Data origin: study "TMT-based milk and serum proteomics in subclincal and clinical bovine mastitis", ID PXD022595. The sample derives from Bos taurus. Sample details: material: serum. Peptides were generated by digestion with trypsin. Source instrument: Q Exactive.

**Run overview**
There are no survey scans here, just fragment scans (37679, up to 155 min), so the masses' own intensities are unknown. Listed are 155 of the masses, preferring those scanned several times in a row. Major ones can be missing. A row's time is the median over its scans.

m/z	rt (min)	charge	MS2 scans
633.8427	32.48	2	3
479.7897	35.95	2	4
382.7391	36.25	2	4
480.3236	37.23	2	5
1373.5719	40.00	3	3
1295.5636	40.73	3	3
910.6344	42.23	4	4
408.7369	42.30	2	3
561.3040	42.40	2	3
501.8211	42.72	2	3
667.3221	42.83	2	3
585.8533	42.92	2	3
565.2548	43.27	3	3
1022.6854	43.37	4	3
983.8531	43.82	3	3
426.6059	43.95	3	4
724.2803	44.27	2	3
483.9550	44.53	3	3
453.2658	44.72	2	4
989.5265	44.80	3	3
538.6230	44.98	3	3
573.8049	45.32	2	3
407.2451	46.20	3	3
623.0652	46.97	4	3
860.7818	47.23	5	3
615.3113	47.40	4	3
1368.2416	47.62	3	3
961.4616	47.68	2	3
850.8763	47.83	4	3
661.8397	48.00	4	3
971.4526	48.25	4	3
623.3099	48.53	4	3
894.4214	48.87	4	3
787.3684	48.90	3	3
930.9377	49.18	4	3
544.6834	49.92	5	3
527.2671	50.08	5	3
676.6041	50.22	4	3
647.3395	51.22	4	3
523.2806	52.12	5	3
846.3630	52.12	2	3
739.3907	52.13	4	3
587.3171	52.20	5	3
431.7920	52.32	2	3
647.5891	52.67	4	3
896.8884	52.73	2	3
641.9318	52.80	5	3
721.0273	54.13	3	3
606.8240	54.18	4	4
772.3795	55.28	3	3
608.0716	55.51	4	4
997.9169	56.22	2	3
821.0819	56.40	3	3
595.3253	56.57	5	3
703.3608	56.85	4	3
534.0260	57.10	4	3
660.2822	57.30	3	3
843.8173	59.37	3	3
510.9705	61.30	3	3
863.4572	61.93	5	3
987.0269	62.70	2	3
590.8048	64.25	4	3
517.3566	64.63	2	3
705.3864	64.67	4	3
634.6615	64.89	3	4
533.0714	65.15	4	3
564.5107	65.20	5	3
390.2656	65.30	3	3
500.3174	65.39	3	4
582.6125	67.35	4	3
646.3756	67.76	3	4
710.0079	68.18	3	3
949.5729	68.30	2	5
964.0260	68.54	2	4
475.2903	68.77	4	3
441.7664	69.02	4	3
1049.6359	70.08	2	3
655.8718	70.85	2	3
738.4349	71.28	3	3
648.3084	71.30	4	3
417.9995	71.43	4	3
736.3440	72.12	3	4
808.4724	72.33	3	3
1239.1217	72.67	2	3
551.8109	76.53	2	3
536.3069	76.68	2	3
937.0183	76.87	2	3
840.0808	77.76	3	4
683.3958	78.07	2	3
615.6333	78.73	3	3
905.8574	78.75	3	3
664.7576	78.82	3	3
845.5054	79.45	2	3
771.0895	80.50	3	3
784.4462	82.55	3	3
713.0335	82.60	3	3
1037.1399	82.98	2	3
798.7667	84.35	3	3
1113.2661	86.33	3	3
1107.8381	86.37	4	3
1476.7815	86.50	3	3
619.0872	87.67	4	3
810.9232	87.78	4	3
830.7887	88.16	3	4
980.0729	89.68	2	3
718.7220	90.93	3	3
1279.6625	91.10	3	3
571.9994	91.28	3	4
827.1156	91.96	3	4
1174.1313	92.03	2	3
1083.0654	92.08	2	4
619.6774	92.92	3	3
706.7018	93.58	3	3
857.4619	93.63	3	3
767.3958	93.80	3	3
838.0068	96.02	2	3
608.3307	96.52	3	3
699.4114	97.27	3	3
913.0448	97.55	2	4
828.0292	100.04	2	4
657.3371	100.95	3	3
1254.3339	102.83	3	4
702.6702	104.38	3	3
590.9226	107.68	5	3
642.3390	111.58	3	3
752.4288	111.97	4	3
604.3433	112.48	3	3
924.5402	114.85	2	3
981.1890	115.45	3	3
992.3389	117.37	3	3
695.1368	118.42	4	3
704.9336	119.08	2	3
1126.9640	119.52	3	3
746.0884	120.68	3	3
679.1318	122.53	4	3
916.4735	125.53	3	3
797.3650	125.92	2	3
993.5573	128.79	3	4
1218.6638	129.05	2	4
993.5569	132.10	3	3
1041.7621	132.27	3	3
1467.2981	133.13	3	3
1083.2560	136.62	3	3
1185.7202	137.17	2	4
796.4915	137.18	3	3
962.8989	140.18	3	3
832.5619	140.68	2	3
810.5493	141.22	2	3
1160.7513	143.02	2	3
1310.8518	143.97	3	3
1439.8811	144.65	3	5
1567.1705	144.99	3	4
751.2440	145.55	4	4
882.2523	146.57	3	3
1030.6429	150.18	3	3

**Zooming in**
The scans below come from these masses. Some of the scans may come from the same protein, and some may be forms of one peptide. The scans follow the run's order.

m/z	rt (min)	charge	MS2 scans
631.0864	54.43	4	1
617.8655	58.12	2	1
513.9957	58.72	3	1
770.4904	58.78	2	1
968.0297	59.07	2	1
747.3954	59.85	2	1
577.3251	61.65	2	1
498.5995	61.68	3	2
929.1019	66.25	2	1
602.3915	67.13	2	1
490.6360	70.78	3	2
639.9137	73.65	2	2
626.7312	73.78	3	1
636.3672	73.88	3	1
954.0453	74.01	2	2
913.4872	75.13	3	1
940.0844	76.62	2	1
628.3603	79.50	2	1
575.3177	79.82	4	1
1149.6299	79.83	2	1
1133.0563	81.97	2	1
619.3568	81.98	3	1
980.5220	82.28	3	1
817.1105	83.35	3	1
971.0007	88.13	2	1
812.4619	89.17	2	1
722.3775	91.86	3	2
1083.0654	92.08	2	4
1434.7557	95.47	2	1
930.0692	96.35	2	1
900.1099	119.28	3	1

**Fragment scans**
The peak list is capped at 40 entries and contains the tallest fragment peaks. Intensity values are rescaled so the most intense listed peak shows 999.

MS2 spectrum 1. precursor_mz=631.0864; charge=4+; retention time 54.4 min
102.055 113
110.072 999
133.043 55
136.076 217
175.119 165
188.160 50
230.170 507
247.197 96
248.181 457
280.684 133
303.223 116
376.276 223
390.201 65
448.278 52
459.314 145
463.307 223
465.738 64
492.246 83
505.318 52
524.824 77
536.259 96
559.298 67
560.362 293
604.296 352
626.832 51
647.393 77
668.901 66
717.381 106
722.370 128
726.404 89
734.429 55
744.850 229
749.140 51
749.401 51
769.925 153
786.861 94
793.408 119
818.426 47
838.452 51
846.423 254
Fragment matches:
mz,ion
376.276,y1 +K(+229.16)
463.307,y2 +S
560.362,y3 +P
280.684,y3^2
647.393,y4 +S
734.429,y5 +S
668.901,y9^2
726.404,y10^2 +D
769.925,y11^2 +S
838.452,y12^2 +H
390.201,b1 +(+229.16)-C(+57.02)
604.296,b3 +VD
717.381,b4 +L
846.423,b5 +E
492.246,b6^2 +H
818.426,a5
626.832,p-17^4
102.055,imm(E)
110.072,imm(H)
133.043,imm(C(cam))
230.170,whole tag
Candidate: (+229.16)-C(+57.02)VDLEHSDK(+229.16)GSTSSPSK(+229.16)
P(correct): 0.99

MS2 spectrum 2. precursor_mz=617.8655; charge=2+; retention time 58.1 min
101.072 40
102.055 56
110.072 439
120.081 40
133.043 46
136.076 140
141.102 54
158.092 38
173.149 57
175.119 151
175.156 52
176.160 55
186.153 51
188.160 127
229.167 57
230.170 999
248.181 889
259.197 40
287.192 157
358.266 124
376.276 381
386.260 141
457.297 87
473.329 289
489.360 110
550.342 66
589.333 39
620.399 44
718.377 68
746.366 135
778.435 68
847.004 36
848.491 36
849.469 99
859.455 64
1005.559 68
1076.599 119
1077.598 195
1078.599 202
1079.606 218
Fragment matches:
mz,ion
376.276,y1 +K(+229.16)
489.360,y2 +I
778.435,y4 +C(+57.02)E
849.469,y5 +A
287.192,b1 +(+229.16)-G
386.260,b2 +V
457.297,b3 +A
746.366,b5 +C(+57.02)E
859.455,b6 +I
259.197,a1
358.266,a2
718.377,a5
102.055,imm(E)
133.043,imm(C(cam))
230.170,whole tag
Candidate: (+229.16)-GVAC(+57.02)EIK(+229.16)
P(correct): 0.98

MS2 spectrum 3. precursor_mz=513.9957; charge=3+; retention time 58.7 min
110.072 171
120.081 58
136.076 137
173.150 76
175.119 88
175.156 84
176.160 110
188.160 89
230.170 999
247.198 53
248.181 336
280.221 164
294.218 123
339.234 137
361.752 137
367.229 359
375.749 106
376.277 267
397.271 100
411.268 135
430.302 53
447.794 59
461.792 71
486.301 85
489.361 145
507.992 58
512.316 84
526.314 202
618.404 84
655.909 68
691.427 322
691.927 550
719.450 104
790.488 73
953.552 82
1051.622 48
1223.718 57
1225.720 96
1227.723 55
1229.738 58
Fragment matches:
mz,ion
376.277,y1 +K(+229.16)
489.361,y2 +L
618.404,y3 +E
719.450,y4 +T
790.488,y5 +A
953.552,y6 +Y
294.218,b1^2 +(+229.16)-K(+229.16)
375.749,b2^2 +Y
411.268,b3^2 +A
461.792,b4^2 +T
1051.622,b5 +E
526.314,b5^2
507.992,p-18^3
136.076,imm(Y)
230.170,whole tag
Candidate: (+229.16)-K(+229.16)YATELK(+229.16)
P(correct): 0.99

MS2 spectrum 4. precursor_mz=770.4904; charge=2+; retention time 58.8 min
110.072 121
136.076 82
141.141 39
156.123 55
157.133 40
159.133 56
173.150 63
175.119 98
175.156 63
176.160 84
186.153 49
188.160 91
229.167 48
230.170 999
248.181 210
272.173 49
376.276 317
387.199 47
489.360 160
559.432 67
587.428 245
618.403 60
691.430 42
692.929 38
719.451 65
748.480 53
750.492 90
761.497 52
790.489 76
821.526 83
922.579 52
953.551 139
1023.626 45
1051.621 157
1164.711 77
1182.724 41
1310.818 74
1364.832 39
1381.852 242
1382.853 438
Same neutral mass as scan 3, in a different charge state and at about the same time. Recurring here: that scan's b5, y1, y2, y3, y4, y5 and y6.
Fragment matches:
mz,ion
376.276,y1 +K(+229.16)
489.360,y2 +L
618.403,y3 +E
719.451,y4 +T
790.489,y5 +A
953.551,y6 +Y
587.428,b1 +(+229.16)-K(+229.16)
750.492,b2 +Y
821.526,b3 +A
922.579,b4 +T
1051.621,b5 +E
1164.711,b6 +L
559.432,a1
1023.626,a5
136.076,imm(Y)
230.170,whole tag
Candidate: (+229.16)-K(+229.16)YATELK(+229.16)
P(correct): 0.99

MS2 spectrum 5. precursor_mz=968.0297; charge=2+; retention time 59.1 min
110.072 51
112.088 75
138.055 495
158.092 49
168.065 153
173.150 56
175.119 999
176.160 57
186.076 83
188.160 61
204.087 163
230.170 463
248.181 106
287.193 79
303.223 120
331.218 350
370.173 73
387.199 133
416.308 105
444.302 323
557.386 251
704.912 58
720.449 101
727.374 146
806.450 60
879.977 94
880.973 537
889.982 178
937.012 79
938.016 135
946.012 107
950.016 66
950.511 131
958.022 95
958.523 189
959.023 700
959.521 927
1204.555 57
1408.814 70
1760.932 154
Fragment matches:
mz,ion
175.119,y1 +R
387.199,y3 +PD
727.374,y7
331.218,b1 +(+229.16)-T
444.302,b2 +I
557.386,b3 +I
720.449,b4 +Y
1760.932,b15
880.973,b15^2
158.092,y1-17
370.173,y3-17
303.223,a1
416.308,a2
959.023,p-18^2
959.521,p-17^2
112.088,imm(R-17)
230.170,whole tag
Candidate: (+229.16)-TIIYGSTSRPSGVPDR
P(correct): 0.90

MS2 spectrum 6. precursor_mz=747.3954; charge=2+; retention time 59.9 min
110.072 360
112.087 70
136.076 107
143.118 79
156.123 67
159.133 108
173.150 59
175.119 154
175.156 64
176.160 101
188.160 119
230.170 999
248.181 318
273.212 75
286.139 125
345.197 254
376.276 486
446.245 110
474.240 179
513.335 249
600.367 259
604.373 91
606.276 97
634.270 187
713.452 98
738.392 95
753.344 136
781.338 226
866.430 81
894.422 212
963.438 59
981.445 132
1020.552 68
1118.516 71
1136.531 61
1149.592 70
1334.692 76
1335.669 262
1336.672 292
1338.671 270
Fragment matches:
mz,ion
376.276,y1 +K(+229.16)
513.335,y2 +H
600.367,y3 +S
713.452,y4 +L
781.338,b4
894.422,b5 +L
1118.516,b7 +SH
963.438,b6-18
753.344,a4
866.430,a5
738.392,p-18^2
110.072,imm(H)
230.170,whole tag
Candidate: (+229.16)-M(+15.99)QM(+15.99)ELSHK(+229.16)
P(correct): 0.98

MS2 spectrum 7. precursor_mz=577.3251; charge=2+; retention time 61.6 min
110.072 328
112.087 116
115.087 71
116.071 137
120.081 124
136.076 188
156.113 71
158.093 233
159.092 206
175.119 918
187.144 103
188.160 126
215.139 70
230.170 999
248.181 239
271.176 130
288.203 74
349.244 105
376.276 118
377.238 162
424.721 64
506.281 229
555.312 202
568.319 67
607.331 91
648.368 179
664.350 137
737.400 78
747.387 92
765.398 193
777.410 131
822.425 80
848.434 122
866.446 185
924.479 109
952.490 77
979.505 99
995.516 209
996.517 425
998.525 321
Fragment matches:
mz,ion
175.119,y1 +R
288.203,y2 +L
648.368,y6
777.410,y7 +E
377.238,b1 +(+229.16)-F
506.281,b2 +E
607.331,b3 +T
664.350,b4 +G
765.398,b5 +T
866.446,b6 +T
158.093,y1-17
271.176,y2-17
747.387,b5-18
848.434,b6-18
349.244,a1
737.400,a5
568.319,p-18^2
187.144,internal-TL-28
215.139,internal-TL
112.087,imm(R-17)
120.081,imm(F)
230.170,whole tag
Candidate: (+229.16)-FETGTTLR
P(correct): 0.99

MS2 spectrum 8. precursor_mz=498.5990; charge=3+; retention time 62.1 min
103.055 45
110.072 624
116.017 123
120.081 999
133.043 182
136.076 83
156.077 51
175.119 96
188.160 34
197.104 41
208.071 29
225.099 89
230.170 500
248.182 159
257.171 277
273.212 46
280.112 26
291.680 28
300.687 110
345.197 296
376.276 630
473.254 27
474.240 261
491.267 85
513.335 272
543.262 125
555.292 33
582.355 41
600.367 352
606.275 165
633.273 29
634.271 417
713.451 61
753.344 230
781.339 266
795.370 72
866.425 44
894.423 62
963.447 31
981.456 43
Same neutral mass as scan 6, at another charge, but 2 min later. The peaks in common include that scan's b4, b5, y1, y2, y3 and y4.
Fragment matches:
mz,ion
376.276,y1 +K(+229.16)
513.335,y2 +H
257.171,y2^2
600.367,y3 +S
300.687,y3^2
713.451,y4 +L
781.339,b4
894.423,b5 +L
981.456,b6 +S
582.355,y3-18
291.680,y3-18^2
963.447,b6-18
753.344,a4
110.072,imm(H)
230.170,whole tag
Candidate: (+229.16)-M(+15.99)QM(+15.99)ELSHK(+229.16)
P(correct): 0.98

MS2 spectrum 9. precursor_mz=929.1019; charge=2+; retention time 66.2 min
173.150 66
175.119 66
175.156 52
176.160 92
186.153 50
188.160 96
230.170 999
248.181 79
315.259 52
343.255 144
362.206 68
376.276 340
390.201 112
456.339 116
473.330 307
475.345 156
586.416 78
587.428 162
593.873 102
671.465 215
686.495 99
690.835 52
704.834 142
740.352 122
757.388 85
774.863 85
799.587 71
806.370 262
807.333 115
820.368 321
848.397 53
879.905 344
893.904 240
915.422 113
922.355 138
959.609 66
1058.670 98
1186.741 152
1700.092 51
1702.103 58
Fragment matches:
mz,ion
376.276,y1 +K(+229.16)
475.345,y2 +V
671.465,y4 +PV
587.428,b1 +(+229.16)-K(+229.16)
686.495,b2 +V
799.587,b3 +I
959.609,b4 +C(+57.02)
1058.670,b5 +V
1186.741,b6 +Q
593.873,b6^2
230.170,whole tag
Candidate: (+229.16)-K(+229.16)VIC(+57.02)VQPVVK(+229.16)
P(correct): 0.99

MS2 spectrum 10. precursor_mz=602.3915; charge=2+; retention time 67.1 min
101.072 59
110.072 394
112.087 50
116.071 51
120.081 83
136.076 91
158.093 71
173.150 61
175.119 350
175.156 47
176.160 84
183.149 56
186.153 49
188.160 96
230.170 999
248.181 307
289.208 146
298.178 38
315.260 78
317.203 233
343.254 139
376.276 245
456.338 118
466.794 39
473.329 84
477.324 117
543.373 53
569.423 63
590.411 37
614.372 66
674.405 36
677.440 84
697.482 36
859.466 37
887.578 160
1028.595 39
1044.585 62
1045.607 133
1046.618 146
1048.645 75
Fragment matches: -
Candidate: no reliable match

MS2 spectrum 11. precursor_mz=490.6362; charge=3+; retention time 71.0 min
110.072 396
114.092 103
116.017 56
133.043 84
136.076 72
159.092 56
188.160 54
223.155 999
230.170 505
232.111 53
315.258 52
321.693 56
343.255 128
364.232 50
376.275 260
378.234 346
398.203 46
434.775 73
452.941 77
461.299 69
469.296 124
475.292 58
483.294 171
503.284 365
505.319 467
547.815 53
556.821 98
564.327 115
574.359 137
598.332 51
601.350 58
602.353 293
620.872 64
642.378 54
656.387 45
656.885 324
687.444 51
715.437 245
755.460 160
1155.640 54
Fragment matches:
mz,ion
376.275,y1 +K(+229.16)
505.319,y2 +E
642.378,y3 +H
321.693,y3^2
755.460,y4 +L
378.234,y4^2
556.821,y7^2 +NRS
715.437,b4
483.294,b6^2 +LH
547.815,b7^2 +E
687.444,a4
110.072,imm(H)
230.170,whole tag
Candidate: K(+229.16)NRSLHEK(+229.16)
P(correct): 0.60
Alternative assignments: (+229.16)-KNRSLHEK(+229.16), probability 0.20

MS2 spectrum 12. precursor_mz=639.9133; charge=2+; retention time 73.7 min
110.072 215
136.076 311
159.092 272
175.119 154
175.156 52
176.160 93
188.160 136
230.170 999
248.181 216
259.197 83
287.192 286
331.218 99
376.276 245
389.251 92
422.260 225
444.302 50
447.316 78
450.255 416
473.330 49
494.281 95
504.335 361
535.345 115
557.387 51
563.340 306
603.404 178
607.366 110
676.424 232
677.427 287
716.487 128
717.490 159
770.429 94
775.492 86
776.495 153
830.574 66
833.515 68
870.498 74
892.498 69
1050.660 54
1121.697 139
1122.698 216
Fragment matches:
mz,ion
376.276,y1 +K(+229.16)
447.316,y2 +A
504.335,y3 +G
603.404,y4 +V
716.487,y5 +L
287.192,b1 +(+229.16)-G
450.255,b2 +Y
563.340,b3 +I
676.424,b4 +L
775.492,b5 +V
259.197,a1
422.260,a2
535.345,a3
136.076,imm(Y)
230.170,whole tag
Candidate: (+229.16)-GYILVGAK(+229.16)
P(correct): 0.99

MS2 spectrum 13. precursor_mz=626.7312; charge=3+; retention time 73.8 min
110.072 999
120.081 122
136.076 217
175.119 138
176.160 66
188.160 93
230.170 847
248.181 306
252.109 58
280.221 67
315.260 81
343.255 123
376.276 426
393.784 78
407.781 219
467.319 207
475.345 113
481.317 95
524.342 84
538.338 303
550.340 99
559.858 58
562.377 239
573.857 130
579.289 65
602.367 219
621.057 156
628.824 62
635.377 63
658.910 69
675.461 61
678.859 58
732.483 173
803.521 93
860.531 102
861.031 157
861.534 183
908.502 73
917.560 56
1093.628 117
Fragment matches:
mz,ion
376.276,y1 +K(+229.16)
475.345,y2 +V
562.377,y3 +S
675.461,y4 +L
732.483,y5 +G
803.521,y6 +A
917.560,y7 +N
407.781,b3^2 +(+229.16)-K(+229.16)LN
481.317,b4^2 +F
538.338,b5^2 +N
573.857,b6^2 +A
602.367,b7^2 +G
658.910,b8^2 +L
621.057,p-17^3
120.081,imm(F)
230.170,whole tag
Candidate: (+229.16)-K(+229.16)LNFNAGLSVK(+229.16)
P(correct): 0.99

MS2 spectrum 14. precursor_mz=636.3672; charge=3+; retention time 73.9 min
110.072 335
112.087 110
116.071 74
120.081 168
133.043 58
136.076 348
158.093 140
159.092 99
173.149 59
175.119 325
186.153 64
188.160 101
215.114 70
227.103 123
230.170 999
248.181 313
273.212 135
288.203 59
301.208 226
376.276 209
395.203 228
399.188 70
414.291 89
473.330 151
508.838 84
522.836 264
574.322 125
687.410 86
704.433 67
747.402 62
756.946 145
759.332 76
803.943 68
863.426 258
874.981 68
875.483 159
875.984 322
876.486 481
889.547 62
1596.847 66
Fragment matches:
mz,ion
175.119,y1 +R
395.203,y3 +YG
863.426,y7
747.402,y10^2 +C(+57.02)LK(+229.16)
803.943,y11^2 +L
301.208,b1 +(+229.16)-A
414.291,b2 +L
574.322,b3 +C(+57.02)
687.410,b4 +L
522.836,b5^2 +K(+229.16)
756.946,b9^2
158.093,y1-17
215.114,y2-17
273.212,a1
112.087,imm(R-17)
133.043,imm(C(cam))
136.076,imm(Y)
230.170,whole tag
Candidate: (+229.16)-ALC(+57.02)LK(+229.16)PEIEYGR
P(correct): 0.99

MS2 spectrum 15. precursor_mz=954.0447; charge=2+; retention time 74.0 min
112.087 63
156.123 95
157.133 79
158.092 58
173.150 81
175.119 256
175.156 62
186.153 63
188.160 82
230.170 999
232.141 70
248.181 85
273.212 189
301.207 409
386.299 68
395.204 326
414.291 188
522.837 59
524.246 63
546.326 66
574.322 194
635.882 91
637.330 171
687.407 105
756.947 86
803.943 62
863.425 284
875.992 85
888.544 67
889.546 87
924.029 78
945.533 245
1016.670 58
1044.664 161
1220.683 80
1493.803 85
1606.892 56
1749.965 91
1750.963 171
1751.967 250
The same neutral mass as scan 14, at another charge and at about the same time. The peaks in common include scan 14's b2, b3, b4, b9^2, y1, y3, y7 and y11^2.
Fragment matches:
mz,ion
175.119,y1 +R
232.141,y2 +G
395.204,y3 +Y
524.246,y4 +E
637.330,y5 +I
863.425,y7 +PE
1220.683,y8 +K(+229.16)
1493.803,y10 +C(+57.02)L
1606.892,y11 +L
803.943,y11^2
301.207,b1 +(+229.16)-A
414.291,b2 +L
574.322,b3 +C(+57.02)
687.407,b4 +L
1044.664,b5 +K(+229.16)
635.882,b7^2 +PE
756.947,b9^2 +IE
158.092,y1-17
273.212,a1
386.299,a2
546.326,a3
1016.670,a5
945.533,p-17^2
112.087,imm(R-17)
230.170,whole tag
Candidate: (+229.16)-ALC(+57.02)LK(+229.16)PEIEYGR
P(correct): 0.99

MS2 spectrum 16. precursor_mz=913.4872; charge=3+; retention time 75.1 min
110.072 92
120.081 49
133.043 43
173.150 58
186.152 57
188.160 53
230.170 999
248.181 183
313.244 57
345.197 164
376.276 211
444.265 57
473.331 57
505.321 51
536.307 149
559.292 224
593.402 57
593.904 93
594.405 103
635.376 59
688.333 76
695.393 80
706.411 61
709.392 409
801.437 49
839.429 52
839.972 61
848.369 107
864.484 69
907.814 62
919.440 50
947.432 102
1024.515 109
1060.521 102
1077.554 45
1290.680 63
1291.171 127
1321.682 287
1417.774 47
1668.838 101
Fragment matches:
mz,ion
376.276,y1 +K(+229.16)
536.307,y2 +C(+57.02)
635.376,y3 +V
706.411,y4 +A
864.484,y6 +GT
1024.515,y7 +C(+57.02)
1321.682,y10 +PSI
839.972,y11^2 +K(+229.16)
345.197,b1 +(+229.16)-D
444.265,b2 +V
559.292,b3 +D
688.333,b4 +E
848.369,b5 +C(+57.02)
947.432,b6 +V
1060.521,b7 +L
1417.774,b8 +K(+229.16)
709.392,b8^2
801.437,b10^2 +PS
919.440,a6
907.814,p-17^3
133.043,imm(C(cam))
230.170,whole tag
Candidate: (+229.16)-DVDEC(+57.02)VLK(+229.16)PSIC(+57.02)GTAVC(+57.02)K(+229.16)
P(correct): 0.99

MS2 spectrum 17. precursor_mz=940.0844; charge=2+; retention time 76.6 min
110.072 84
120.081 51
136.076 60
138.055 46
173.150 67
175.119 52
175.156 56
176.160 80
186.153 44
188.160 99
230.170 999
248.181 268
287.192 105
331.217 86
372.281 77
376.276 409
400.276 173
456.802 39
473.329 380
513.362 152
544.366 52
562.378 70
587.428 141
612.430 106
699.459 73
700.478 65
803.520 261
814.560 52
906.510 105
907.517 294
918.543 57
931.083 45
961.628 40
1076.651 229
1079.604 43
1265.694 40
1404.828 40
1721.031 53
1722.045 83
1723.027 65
Against scan 13, the neutral mass is about 0.98 Da heavier. The peaks in common include scan 13's y1, y3 and y6. Moved by the same mass: that scan's y7 to 918.543.
Fragment matches:
mz,ion
376.276,y1 +K(+229.16)
562.378,y3 +SV
803.520,y6 +AGL
918.543,y7 +N(+0.98)
587.428,b1 +(+229.16)-K(+229.16)
814.560,b3 +LN
961.628,b4 +F
1076.651,b5 +N(+0.98)
1404.828,b9
544.366,y3-18
931.083,p-18^2
120.081,imm(F)
230.170,whole tag
Candidate: (+229.16)-K(+229.16)LNFN(+0.98)AGLSVK(+229.16)
P(correct): 0.99

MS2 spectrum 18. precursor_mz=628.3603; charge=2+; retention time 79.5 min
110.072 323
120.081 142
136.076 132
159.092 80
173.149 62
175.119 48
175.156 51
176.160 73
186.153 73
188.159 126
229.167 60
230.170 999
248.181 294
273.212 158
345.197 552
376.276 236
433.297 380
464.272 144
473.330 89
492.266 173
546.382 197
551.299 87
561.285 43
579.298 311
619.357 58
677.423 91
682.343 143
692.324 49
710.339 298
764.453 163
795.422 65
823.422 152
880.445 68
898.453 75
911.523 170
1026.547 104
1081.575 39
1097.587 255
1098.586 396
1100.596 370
Fragment matches:
mz,ion
376.276,y1 +K(+229.16)
433.297,y2 +G
546.382,y3 +L
677.423,y4 +M
764.453,y5 +S
911.523,y6 +F
345.197,b1 +(+229.16)-D
492.266,b2 +F
579.298,b3 +S
710.339,b4 +M
823.422,b5 +L
880.445,b6 +G
561.285,b3-18
692.324,b4-18
464.272,a2
551.299,a3
682.343,a4
619.357,p-18^2
120.081,imm(F)
230.170,whole tag
Candidate: (+229.16)-DFSMLGK(+229.16)
P(correct): 0.99

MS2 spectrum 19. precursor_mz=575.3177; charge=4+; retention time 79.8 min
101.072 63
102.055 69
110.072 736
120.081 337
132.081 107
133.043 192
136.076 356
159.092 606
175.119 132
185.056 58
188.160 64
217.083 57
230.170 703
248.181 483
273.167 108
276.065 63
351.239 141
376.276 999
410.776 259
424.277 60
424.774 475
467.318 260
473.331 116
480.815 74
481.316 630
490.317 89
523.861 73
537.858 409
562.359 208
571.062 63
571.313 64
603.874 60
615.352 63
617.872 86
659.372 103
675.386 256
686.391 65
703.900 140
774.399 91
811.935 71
Fragment matches:
mz,ion
376.276,y1 +K(+229.16)
562.359,y2 +W
351.239,b2^2 +(+229.16)-K(+229.16)N
424.774,b3^2 +F
481.316,b4^2 +L
537.858,b5^2 +I
617.872,b6^2 +C(+57.02)
675.386,b7^2 +D
703.900,b8^2 +G
811.935,b10^2 +TD
273.167,y2-17^2
659.372,y3-17
774.399,y4-17
571.062,p-17^4
217.083,internal-TD
276.065,internal-C(+57.02)D
120.081,imm(F)
133.043,imm(C(cam))
159.092,imm(W)
230.170,whole tag
571.313,p-17^4 M+1
Candidate: (+229.16)-K(+229.16)NFLIC(+57.02)DGTDNWK(+229.16)
P(correct): 0.99

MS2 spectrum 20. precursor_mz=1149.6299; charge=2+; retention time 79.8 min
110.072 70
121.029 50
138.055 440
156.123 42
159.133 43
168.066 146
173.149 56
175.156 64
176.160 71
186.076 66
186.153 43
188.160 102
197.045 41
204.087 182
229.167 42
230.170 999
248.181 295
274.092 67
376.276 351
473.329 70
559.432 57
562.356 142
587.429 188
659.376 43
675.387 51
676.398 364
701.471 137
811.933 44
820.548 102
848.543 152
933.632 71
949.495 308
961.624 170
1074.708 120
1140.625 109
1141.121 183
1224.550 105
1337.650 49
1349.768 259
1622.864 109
The same neutral mass as scan 19, in a different charge state and at about the same time. Shared peaks include scan 19's b7^2, b10^2, y1 and y2.
Fragment matches:
mz,ion
376.276,y1 +K(+229.16)
562.356,y2 +W
676.398,y3 +N
949.495,y6 +GTD
1224.550,y8 +C(+57.02)D
587.429,b1 +(+229.16)-K(+229.16)
701.471,b2 +N
848.543,b3 +F
961.624,b4 +L
1074.708,b5 +I
1349.768,b7 +C(+57.02)D
675.387,b7^2
1622.864,b10 +GTD
811.933,b10^2
659.376,y3-17
559.432,a1
820.548,a3
933.632,a4
1140.625,p-18^2
1141.121,p-17^2
230.170,whole tag
Candidate: (+229.16)-K(+229.16)NFLIC(+57.02)DGTDNWK(+229.16)
P(correct): 0.99

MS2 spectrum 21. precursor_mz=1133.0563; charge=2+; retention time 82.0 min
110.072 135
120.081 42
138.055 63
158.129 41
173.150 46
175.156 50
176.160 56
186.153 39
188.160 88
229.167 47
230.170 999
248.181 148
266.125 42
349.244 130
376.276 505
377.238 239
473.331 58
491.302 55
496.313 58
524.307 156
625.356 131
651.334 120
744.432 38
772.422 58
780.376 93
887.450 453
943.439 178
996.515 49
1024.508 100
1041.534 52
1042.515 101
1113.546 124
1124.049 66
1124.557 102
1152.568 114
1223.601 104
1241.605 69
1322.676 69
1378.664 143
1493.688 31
Fragment matches:
mz,ion
376.276,y1 +K(+229.16)
491.302,y2 +D
651.334,y3 +C(+57.02)
780.376,y4 +E
943.439,y5 +Y
1042.515,y6 +V
1113.546,y7 +A
1241.605,y8 +Q
1378.664,y9 +H
1493.688,y10 +D
377.238,b1 +(+229.16)-F
524.307,b2 +F
625.356,b3 +T
772.422,b4 +F
887.450,b5 +D
1024.508,b6 +H
1152.568,b7 +Q
1223.601,b8 +A
1322.676,b9 +V
349.244,a1
496.313,a2
744.432,a4
996.515,a6
1124.049,p-18^2
266.125,internal-HQ
110.072,imm(H)
120.081,imm(F)
230.170,whole tag
1124.557,p-18^2 M+1
Candidate: (+229.16)-FFTFDHQAVYEC(+57.02)DK(+229.16)
P(correct): 0.99

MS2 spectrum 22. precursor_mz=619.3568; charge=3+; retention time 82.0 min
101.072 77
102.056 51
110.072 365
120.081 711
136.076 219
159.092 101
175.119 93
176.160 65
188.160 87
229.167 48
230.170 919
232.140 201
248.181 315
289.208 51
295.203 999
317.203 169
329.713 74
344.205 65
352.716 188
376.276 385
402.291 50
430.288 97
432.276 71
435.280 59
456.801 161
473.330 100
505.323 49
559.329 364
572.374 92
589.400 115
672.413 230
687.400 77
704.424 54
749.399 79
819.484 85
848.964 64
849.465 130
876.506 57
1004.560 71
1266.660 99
Fragment matches:
mz,ion
376.276,y1 +K(+229.16)
589.400,y3 +GR
295.203,y3^2
704.424,y4 +N(+0.98)
352.716,y4^2
317.203,b1 +(+229.16)-S
430.288,b2 +I
559.329,b3 +E
672.413,b4 +I
819.484,b5 +F
876.506,b6 +G
1004.560,b7 +Q
1266.660,b9 +FN(+0.98)
572.374,y3-17
687.400,y4-17
344.205,y4-17^2
289.208,a1
402.291,a2
101.072,imm(Q)
102.056,imm(E)
120.081,imm(F)
230.170,whole tag
Candidate: (+229.16)-SIEIFGQFN(+0.98)GRK(+229.16) selected as M+1
P(correct): 0.90

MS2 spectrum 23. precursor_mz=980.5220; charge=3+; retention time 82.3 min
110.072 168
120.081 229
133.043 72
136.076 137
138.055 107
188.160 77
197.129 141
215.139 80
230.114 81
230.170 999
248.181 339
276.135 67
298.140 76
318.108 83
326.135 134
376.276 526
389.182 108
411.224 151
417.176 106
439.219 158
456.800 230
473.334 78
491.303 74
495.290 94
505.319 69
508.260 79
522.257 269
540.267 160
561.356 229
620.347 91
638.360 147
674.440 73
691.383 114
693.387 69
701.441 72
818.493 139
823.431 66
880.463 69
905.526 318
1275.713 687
Fragment matches:
mz,ion
376.276,y1 +K(+229.16)
823.431,b11^2
136.076,imm(Y)
230.170,whole tag
Candidate: (+229.16)-QSNSK(+229.16)YAASSYLSLTDSDWK(+229.16) selected as M+1
P(correct): 0.55

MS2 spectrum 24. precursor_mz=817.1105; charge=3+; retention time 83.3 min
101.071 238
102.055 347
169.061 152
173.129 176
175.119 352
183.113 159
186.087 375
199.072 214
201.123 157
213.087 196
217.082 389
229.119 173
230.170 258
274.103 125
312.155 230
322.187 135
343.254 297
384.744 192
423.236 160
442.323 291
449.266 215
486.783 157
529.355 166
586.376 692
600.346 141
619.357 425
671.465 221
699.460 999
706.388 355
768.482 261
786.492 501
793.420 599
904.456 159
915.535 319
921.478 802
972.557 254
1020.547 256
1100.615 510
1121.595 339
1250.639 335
Fragment matches:
mz,ion
175.119,y1 +R
322.187,y2 +F
423.236,y3 +T
619.357,y5 +PV
706.388,y6 +S
793.420,y7 +S
921.478,y8 +Q
1020.547,y9 +V
1121.595,y10 +T
1250.639,y11 +E
343.254,b1 +(+229.16)-I
442.323,b2 +V
529.355,b3 +S
586.376,b4 +G
699.460,b5 +I
786.492,b6 +S
915.535,b7 +E
972.557,b8 +G
1100.615,b9 +Q
904.456,y8-17
768.482,b6-18
671.465,a5
173.129,internal-IS-28
183.113,internal-IS-18
186.087,internal-GQ
199.072,internal-SE-18
201.123,internal-IS
217.082,internal-SE
229.119,internal-VE
274.103,internal-SEG
101.071,imm(Q)
102.055,imm(E)
230.170,whole tag
Candidate: (+229.16)-IVSGISEGQVETVQSSPVTFR
P(correct): 0.75

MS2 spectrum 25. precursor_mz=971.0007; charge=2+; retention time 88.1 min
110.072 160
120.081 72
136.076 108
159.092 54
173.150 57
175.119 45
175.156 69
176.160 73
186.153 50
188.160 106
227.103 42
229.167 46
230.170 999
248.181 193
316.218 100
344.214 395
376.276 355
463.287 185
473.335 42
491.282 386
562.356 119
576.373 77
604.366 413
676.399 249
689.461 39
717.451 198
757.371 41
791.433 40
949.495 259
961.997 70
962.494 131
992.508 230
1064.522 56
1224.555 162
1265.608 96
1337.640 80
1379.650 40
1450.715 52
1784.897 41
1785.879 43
Against scan 20, the neutral mass is about 357.26 Da lighter. Recurring here: that scan's y1, y2, y3, y6 and y8. Moved by the same mass: that scan's b2 to 344.214 (b1 here), b3 to 491.282 (b2 here), b4 to 604.366 (b3 here), b5 to 717.451 (b4 here), b7 to 992.508 (b6 here).
Fragment matches:
mz,ion
376.276,y1 +K(+229.16)
562.356,y2 +W
676.399,y3 +N
791.433,y4 +D
949.495,y6 +GT
1064.522,y7 +D
1224.555,y8 +C(+57.02)
1337.640,y9 +I
1450.715,y10 +L
344.214,b1 +(+229.16)-N
491.282,b2 +F
604.366,b3 +L
717.451,b4 +I
992.508,b6 +C(+57.02)D
1265.608,b9 +GTD
1379.650,b10 +N
316.218,a1
463.287,a2
576.373,a3
961.997,p-18^2
962.494,p-17^2
120.081,imm(F)
159.092,imm(W)
230.170,whole tag
Candidate: (+229.16)-NFLIC(+57.02)DGTDNWK(+229.16)
P(correct): 0.99

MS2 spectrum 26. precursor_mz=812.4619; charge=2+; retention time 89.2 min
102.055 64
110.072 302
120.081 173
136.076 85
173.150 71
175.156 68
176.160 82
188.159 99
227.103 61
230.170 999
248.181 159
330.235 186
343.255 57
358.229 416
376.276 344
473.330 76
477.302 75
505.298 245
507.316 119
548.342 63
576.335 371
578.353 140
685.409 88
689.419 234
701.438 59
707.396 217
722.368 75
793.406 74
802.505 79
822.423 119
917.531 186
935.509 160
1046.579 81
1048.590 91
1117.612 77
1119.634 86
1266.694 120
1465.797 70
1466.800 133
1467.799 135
Fragment matches:
mz,ion
376.276,y1 +K(+229.16)
507.316,y2 +M
578.353,y3 +A
707.396,y4 +E
822.423,y5 +D
935.509,y6 +L
1048.590,y7 +I
1119.634,y8 +A
1266.694,y9 +F
358.229,b1 +(+229.16)-Q
505.298,b2 +F
576.335,b3 +A
689.419,b4 +I
802.505,b5 +L
917.531,b6 +D
1046.579,b7 +E
1117.612,b8 +A
330.235,a1
477.302,a2
548.342,a3
102.055,imm(E)
120.081,imm(F)
230.170,whole tag
Candidate: (+229.16)-QFAILDEAMK(+229.16)
P(correct): 0.99

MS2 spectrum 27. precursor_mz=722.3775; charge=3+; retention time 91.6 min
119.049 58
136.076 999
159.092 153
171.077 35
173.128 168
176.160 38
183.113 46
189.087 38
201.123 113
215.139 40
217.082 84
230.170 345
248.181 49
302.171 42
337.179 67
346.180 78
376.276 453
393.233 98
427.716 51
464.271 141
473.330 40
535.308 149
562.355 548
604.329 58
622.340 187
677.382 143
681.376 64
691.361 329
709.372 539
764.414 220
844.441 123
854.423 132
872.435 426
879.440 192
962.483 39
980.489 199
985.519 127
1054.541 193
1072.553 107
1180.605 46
Fragment matches:
mz,ion
376.276,y1 +K(+229.16)
562.355,y2 +W
677.382,y3 +D
764.414,y4 +S
879.440,y5 +D
980.489,y6 +T
1180.605,y8 +SL
393.233,b1 +(+229.16)-Y
464.271,b2 +A
535.308,b3 +A
622.340,b4 +S
709.372,b5 +S
872.435,b6 +Y
985.519,b7 +L
1072.553,b8 +S
962.483,y6-18
604.329,b4-18
691.361,b5-18
854.423,b6-18
1054.541,b8-18
681.376,a5
844.441,a6
173.128,internal-LS-28
183.113,internal-LS-18
189.087,internal-TD-28
201.123,internal-LS
215.139,internal-LT
217.082,internal-TD
302.171,internal-SLT
136.076,imm(Y)
159.092,imm(W)
230.170,whole tag
Candidate: (+229.16)-YAASSYLSLTDSDWK(+229.16)
P(correct): 0.99

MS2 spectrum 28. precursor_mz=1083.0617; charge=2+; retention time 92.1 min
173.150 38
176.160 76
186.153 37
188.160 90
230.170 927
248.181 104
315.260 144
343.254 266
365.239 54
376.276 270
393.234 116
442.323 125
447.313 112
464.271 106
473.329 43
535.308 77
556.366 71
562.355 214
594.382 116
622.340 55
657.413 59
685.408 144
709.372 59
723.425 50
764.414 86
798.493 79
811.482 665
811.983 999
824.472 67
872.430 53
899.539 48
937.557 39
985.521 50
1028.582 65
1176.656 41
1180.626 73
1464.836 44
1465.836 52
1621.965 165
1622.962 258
Same neutral mass as scan 27, in a different charge state. Recurring here: that scan's b3, b4, b5, b6, b7, y1, y2 and y4.
Fragment matches:
mz,ion
376.276,y1 +K(+229.16)
562.355,y2 +W
764.414,y4 +SD
393.234,b1 +(+229.16)-Y
464.271,b2 +A
535.308,b3 +A
622.340,b4 +S
709.372,b5 +S
872.430,b6 +Y
985.521,b7 +L
365.239,a1
230.170,whole tag
Candidate: (+229.16)-YAASSYLSLTDSDWK(+229.16)
P(correct): 0.99

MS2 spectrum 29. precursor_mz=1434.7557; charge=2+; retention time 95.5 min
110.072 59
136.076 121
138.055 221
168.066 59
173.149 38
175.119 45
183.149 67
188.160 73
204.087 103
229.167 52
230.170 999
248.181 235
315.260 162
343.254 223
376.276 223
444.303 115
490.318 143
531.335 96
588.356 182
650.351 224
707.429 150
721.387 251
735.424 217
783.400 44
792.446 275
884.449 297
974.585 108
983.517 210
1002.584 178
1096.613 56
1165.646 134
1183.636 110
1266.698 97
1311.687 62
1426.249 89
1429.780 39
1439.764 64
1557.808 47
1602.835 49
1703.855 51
Fragment matches:
mz,ion
376.276,y1 +K(+229.16)
490.318,y2 +N
650.351,y3 +C(+57.02)
721.387,y4 +A
884.449,y5 +Y
983.517,y6 +V
1096.613,y7 +I
1183.636,y8 +S
1311.687,y9 +Q
1439.764,y10 +Q
1602.835,y11 +Y
1703.855,y12 +T
343.254,b1 +(+229.16)-I
444.303,b2 +T
531.335,b3 +S
588.356,b4 +G
735.424,b5 +F
792.446,b6 +G
1002.584,b8 +PI
1165.646,b9 +Y
1266.698,b10 +T
1557.808,b12 +YQ
315.260,a1
707.429,a5
974.585,a8
1426.249,p-17^2
136.076,imm(Y)
230.170,whole tag
Candidate: (+229.16)-ITSGFGPIYTYQQSIVYAC(+57.02)NK(+229.16)
P(correct): 0.99

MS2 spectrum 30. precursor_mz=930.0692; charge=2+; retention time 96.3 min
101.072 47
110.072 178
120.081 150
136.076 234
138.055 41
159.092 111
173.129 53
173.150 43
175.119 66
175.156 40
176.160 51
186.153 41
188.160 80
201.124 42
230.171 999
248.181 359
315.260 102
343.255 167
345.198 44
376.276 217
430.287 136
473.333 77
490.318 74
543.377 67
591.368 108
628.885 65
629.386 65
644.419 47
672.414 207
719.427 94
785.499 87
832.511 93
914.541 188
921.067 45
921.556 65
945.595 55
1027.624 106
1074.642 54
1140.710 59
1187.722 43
Fragment matches:
mz,ion
376.276,y1 +K(+229.16)
490.318,y2 +N
591.368,y3 +T
719.427,y4 +Q
832.511,y5 +L
945.595,y6 +I
1074.642,y7 +E
1187.722,y8 +I
343.255,b1 +(+229.16)-L
430.287,b2 +S
672.414,b4 +LE
785.499,b5 +I
914.541,b6 +E
1027.624,b7 +I
1140.710,b8 +L
315.260,a1
644.419,a4
921.067,p-18^2
921.556,p-17^2
173.129,internal-SL-28
201.124,internal-SL
101.072,imm(Q)
230.171,whole tag
Candidate: (+229.16)-LSLEIEILQTNK(+229.16)
P(correct): 0.99

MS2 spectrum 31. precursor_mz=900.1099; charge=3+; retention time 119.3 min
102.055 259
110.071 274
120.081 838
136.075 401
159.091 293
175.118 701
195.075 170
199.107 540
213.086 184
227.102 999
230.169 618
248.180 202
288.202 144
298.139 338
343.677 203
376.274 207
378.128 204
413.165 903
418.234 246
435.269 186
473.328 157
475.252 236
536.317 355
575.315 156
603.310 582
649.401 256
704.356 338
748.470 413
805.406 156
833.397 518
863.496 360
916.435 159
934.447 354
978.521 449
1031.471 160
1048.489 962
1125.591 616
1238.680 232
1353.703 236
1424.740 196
Fragment matches:
mz,ion
175.118,y1 +R
288.202,y2 +I
435.269,y3 +F
536.317,y4 +T
649.401,y5 +I
748.470,y6 +V
863.496,y7 +D
978.521,y8 +D
1125.591,y9 +F
1238.680,y10 +L
1353.703,y11 +D
1424.740,y12 +A
418.234,b2 +(+229.16)-GM
475.252,b3 +G
603.310,b4 +Q
704.356,b5 +T
833.397,b6 +E
934.447,b7 +T
1048.489,b8 +N
916.435,b7-18
1031.471,b8-17
575.315,a4
805.406,a6
199.107,internal-PE-28
227.102,internal-PE
298.139,internal-PEA
378.128,internal-FDD
413.165,internal-PEAD
102.055,imm(E)
120.081,imm(F)
230.169,whole tag
Candidate: (+229.16)-GMGQTETNPEADLFDDVITFIR
P(correct): 0.99

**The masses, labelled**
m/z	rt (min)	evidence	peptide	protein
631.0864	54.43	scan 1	(+229.16)-C(+57.02)VDLEHSDK(+229.16)GSTSSPSK(+229.16)	C9
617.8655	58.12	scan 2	(+229.16)-GVAC(+57.02)EIK(+229.16)	C9
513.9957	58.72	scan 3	(+229.16)-K(+229.16)YATELK(+229.16)	C9
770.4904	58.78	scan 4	(+229.16)-K(+229.16)YATELK(+229.16)	C9
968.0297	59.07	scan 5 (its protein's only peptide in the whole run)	(+229.16)-TIIYGSTSRPSGVPDR	Ig lamda chain variable region (A0A6B9SE37) (rests on one peptide)
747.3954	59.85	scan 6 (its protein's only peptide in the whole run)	(+229.16)-M(+15.99)QM(+15.99)ELSHK(+229.16)	MAD1L1 (rests on one peptide)
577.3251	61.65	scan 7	(+229.16)-FETGTTLR	C4BPA
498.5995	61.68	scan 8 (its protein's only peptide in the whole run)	(+229.16)-M(+15.99)QM(+15.99)ELSHK(+229.16)	MAD1L1 (rests on one peptide)
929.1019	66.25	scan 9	(+229.16)-K(+229.16)VIC(+57.02)VQPVVK(+229.16)	C4BPA
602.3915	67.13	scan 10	no label	-
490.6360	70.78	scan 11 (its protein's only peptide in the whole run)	K(+229.16)NRSLHEK(+229.16) (uncertain)	CPB2, if the peptide is right (rests on one peptide)
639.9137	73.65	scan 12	(+229.16)-GYILVGAK(+229.16)	C4BPA
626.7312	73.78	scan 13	(+229.16)-K(+229.16)LNFNAGLSVK(+229.16)	C9
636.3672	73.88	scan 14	(+229.16)-ALC(+57.02)LK(+229.16)PEIEYGR	C4BPA
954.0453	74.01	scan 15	(+229.16)-ALC(+57.02)LK(+229.16)PEIEYGR	C4BPA
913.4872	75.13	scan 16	(+229.16)-DVDEC(+57.02)VLK(+229.16)PSIC(+57.02)GTAVC(+57.02)K(+229.16)	PROS1
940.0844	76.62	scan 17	(+229.16)-K(+229.16)LNFN(+0.98)AGLSVK(+229.16)	C9
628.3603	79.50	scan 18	(+229.16)-DFSMLGK(+229.16)	C4BPA
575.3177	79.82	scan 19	(+229.16)-K(+229.16)NFLIC(+57.02)DGTDNWK(+229.16)	C4BPA
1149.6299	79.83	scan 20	(+229.16)-K(+229.16)NFLIC(+57.02)DGTDNWK(+229.16)	C4BPA
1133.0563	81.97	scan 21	(+229.16)-FFTFDHQAVYEC(+57.02)DK(+229.16)	C4BPA
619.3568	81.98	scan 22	(+229.16)-SIEIFGQFN(+0.98)GRK(+229.16) selected as M+1	C9
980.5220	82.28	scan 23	(+229.16)-QSNSK(+229.16)YAASSYLSLTDSDWK(+229.16) selected as M+1 (uncertain)	Ig-like domain-containing protein (A0AAA9TYE7), if the peptide is right
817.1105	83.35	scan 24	(+229.16)-IVSGISEGQVETVQSSPVTFR (uncertain)	-
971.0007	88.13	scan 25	(+229.16)-NFLIC(+57.02)DGTDNWK(+229.16)	C4BPA
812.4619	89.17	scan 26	(+229.16)-QFAILDEAMK(+229.16)	PROS1
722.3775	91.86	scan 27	(+229.16)-YAASSYLSLTDSDWK(+229.16)	Ig-like domain-containing protein (A0AAA9TYE7)
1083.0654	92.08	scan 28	(+229.16)-YAASSYLSLTDSDWK(+229.16)	Ig-like domain-containing protein (A0AAA9TYE7)
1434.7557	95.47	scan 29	(+229.16)-ITSGFGPIYTYQQSIVYAC(+57.02)NK(+229.16)	C4BPA
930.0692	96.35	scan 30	(+229.16)-LSLEIEILQTNK(+229.16)	C4BPA
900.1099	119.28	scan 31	(+229.16)-GMGQTETNPEADLFDDVITFIR	C9

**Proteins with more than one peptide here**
- Scans 1, 2, 3, 4, 13, 17, 22 and 31: 6 peptides of Complement component C9 (C9, Q3MHN2). These scans cover residues 64-75, 230-240, 252-268, 413-434, 439-445 and 541-547 of its 548 residues.
- Scans 7, 9, 12, 14, 15, 18, 19, 20, 21, 25, 29 and 30: 10 peptides of C4b-binding protein alpha chain (C4BPA, Q28065). These scans cover residues 70-77, 90-102, 206-212, 236-245, 249-269, 446-467, 485-496 and 577-588 of its 610 residues.
- Scans 16 and 26: 2 peptides of Vitamin K-dependent protein S (PROS1, P07224). These scans cover residues 201-218 and 602-611 of its 675 residues.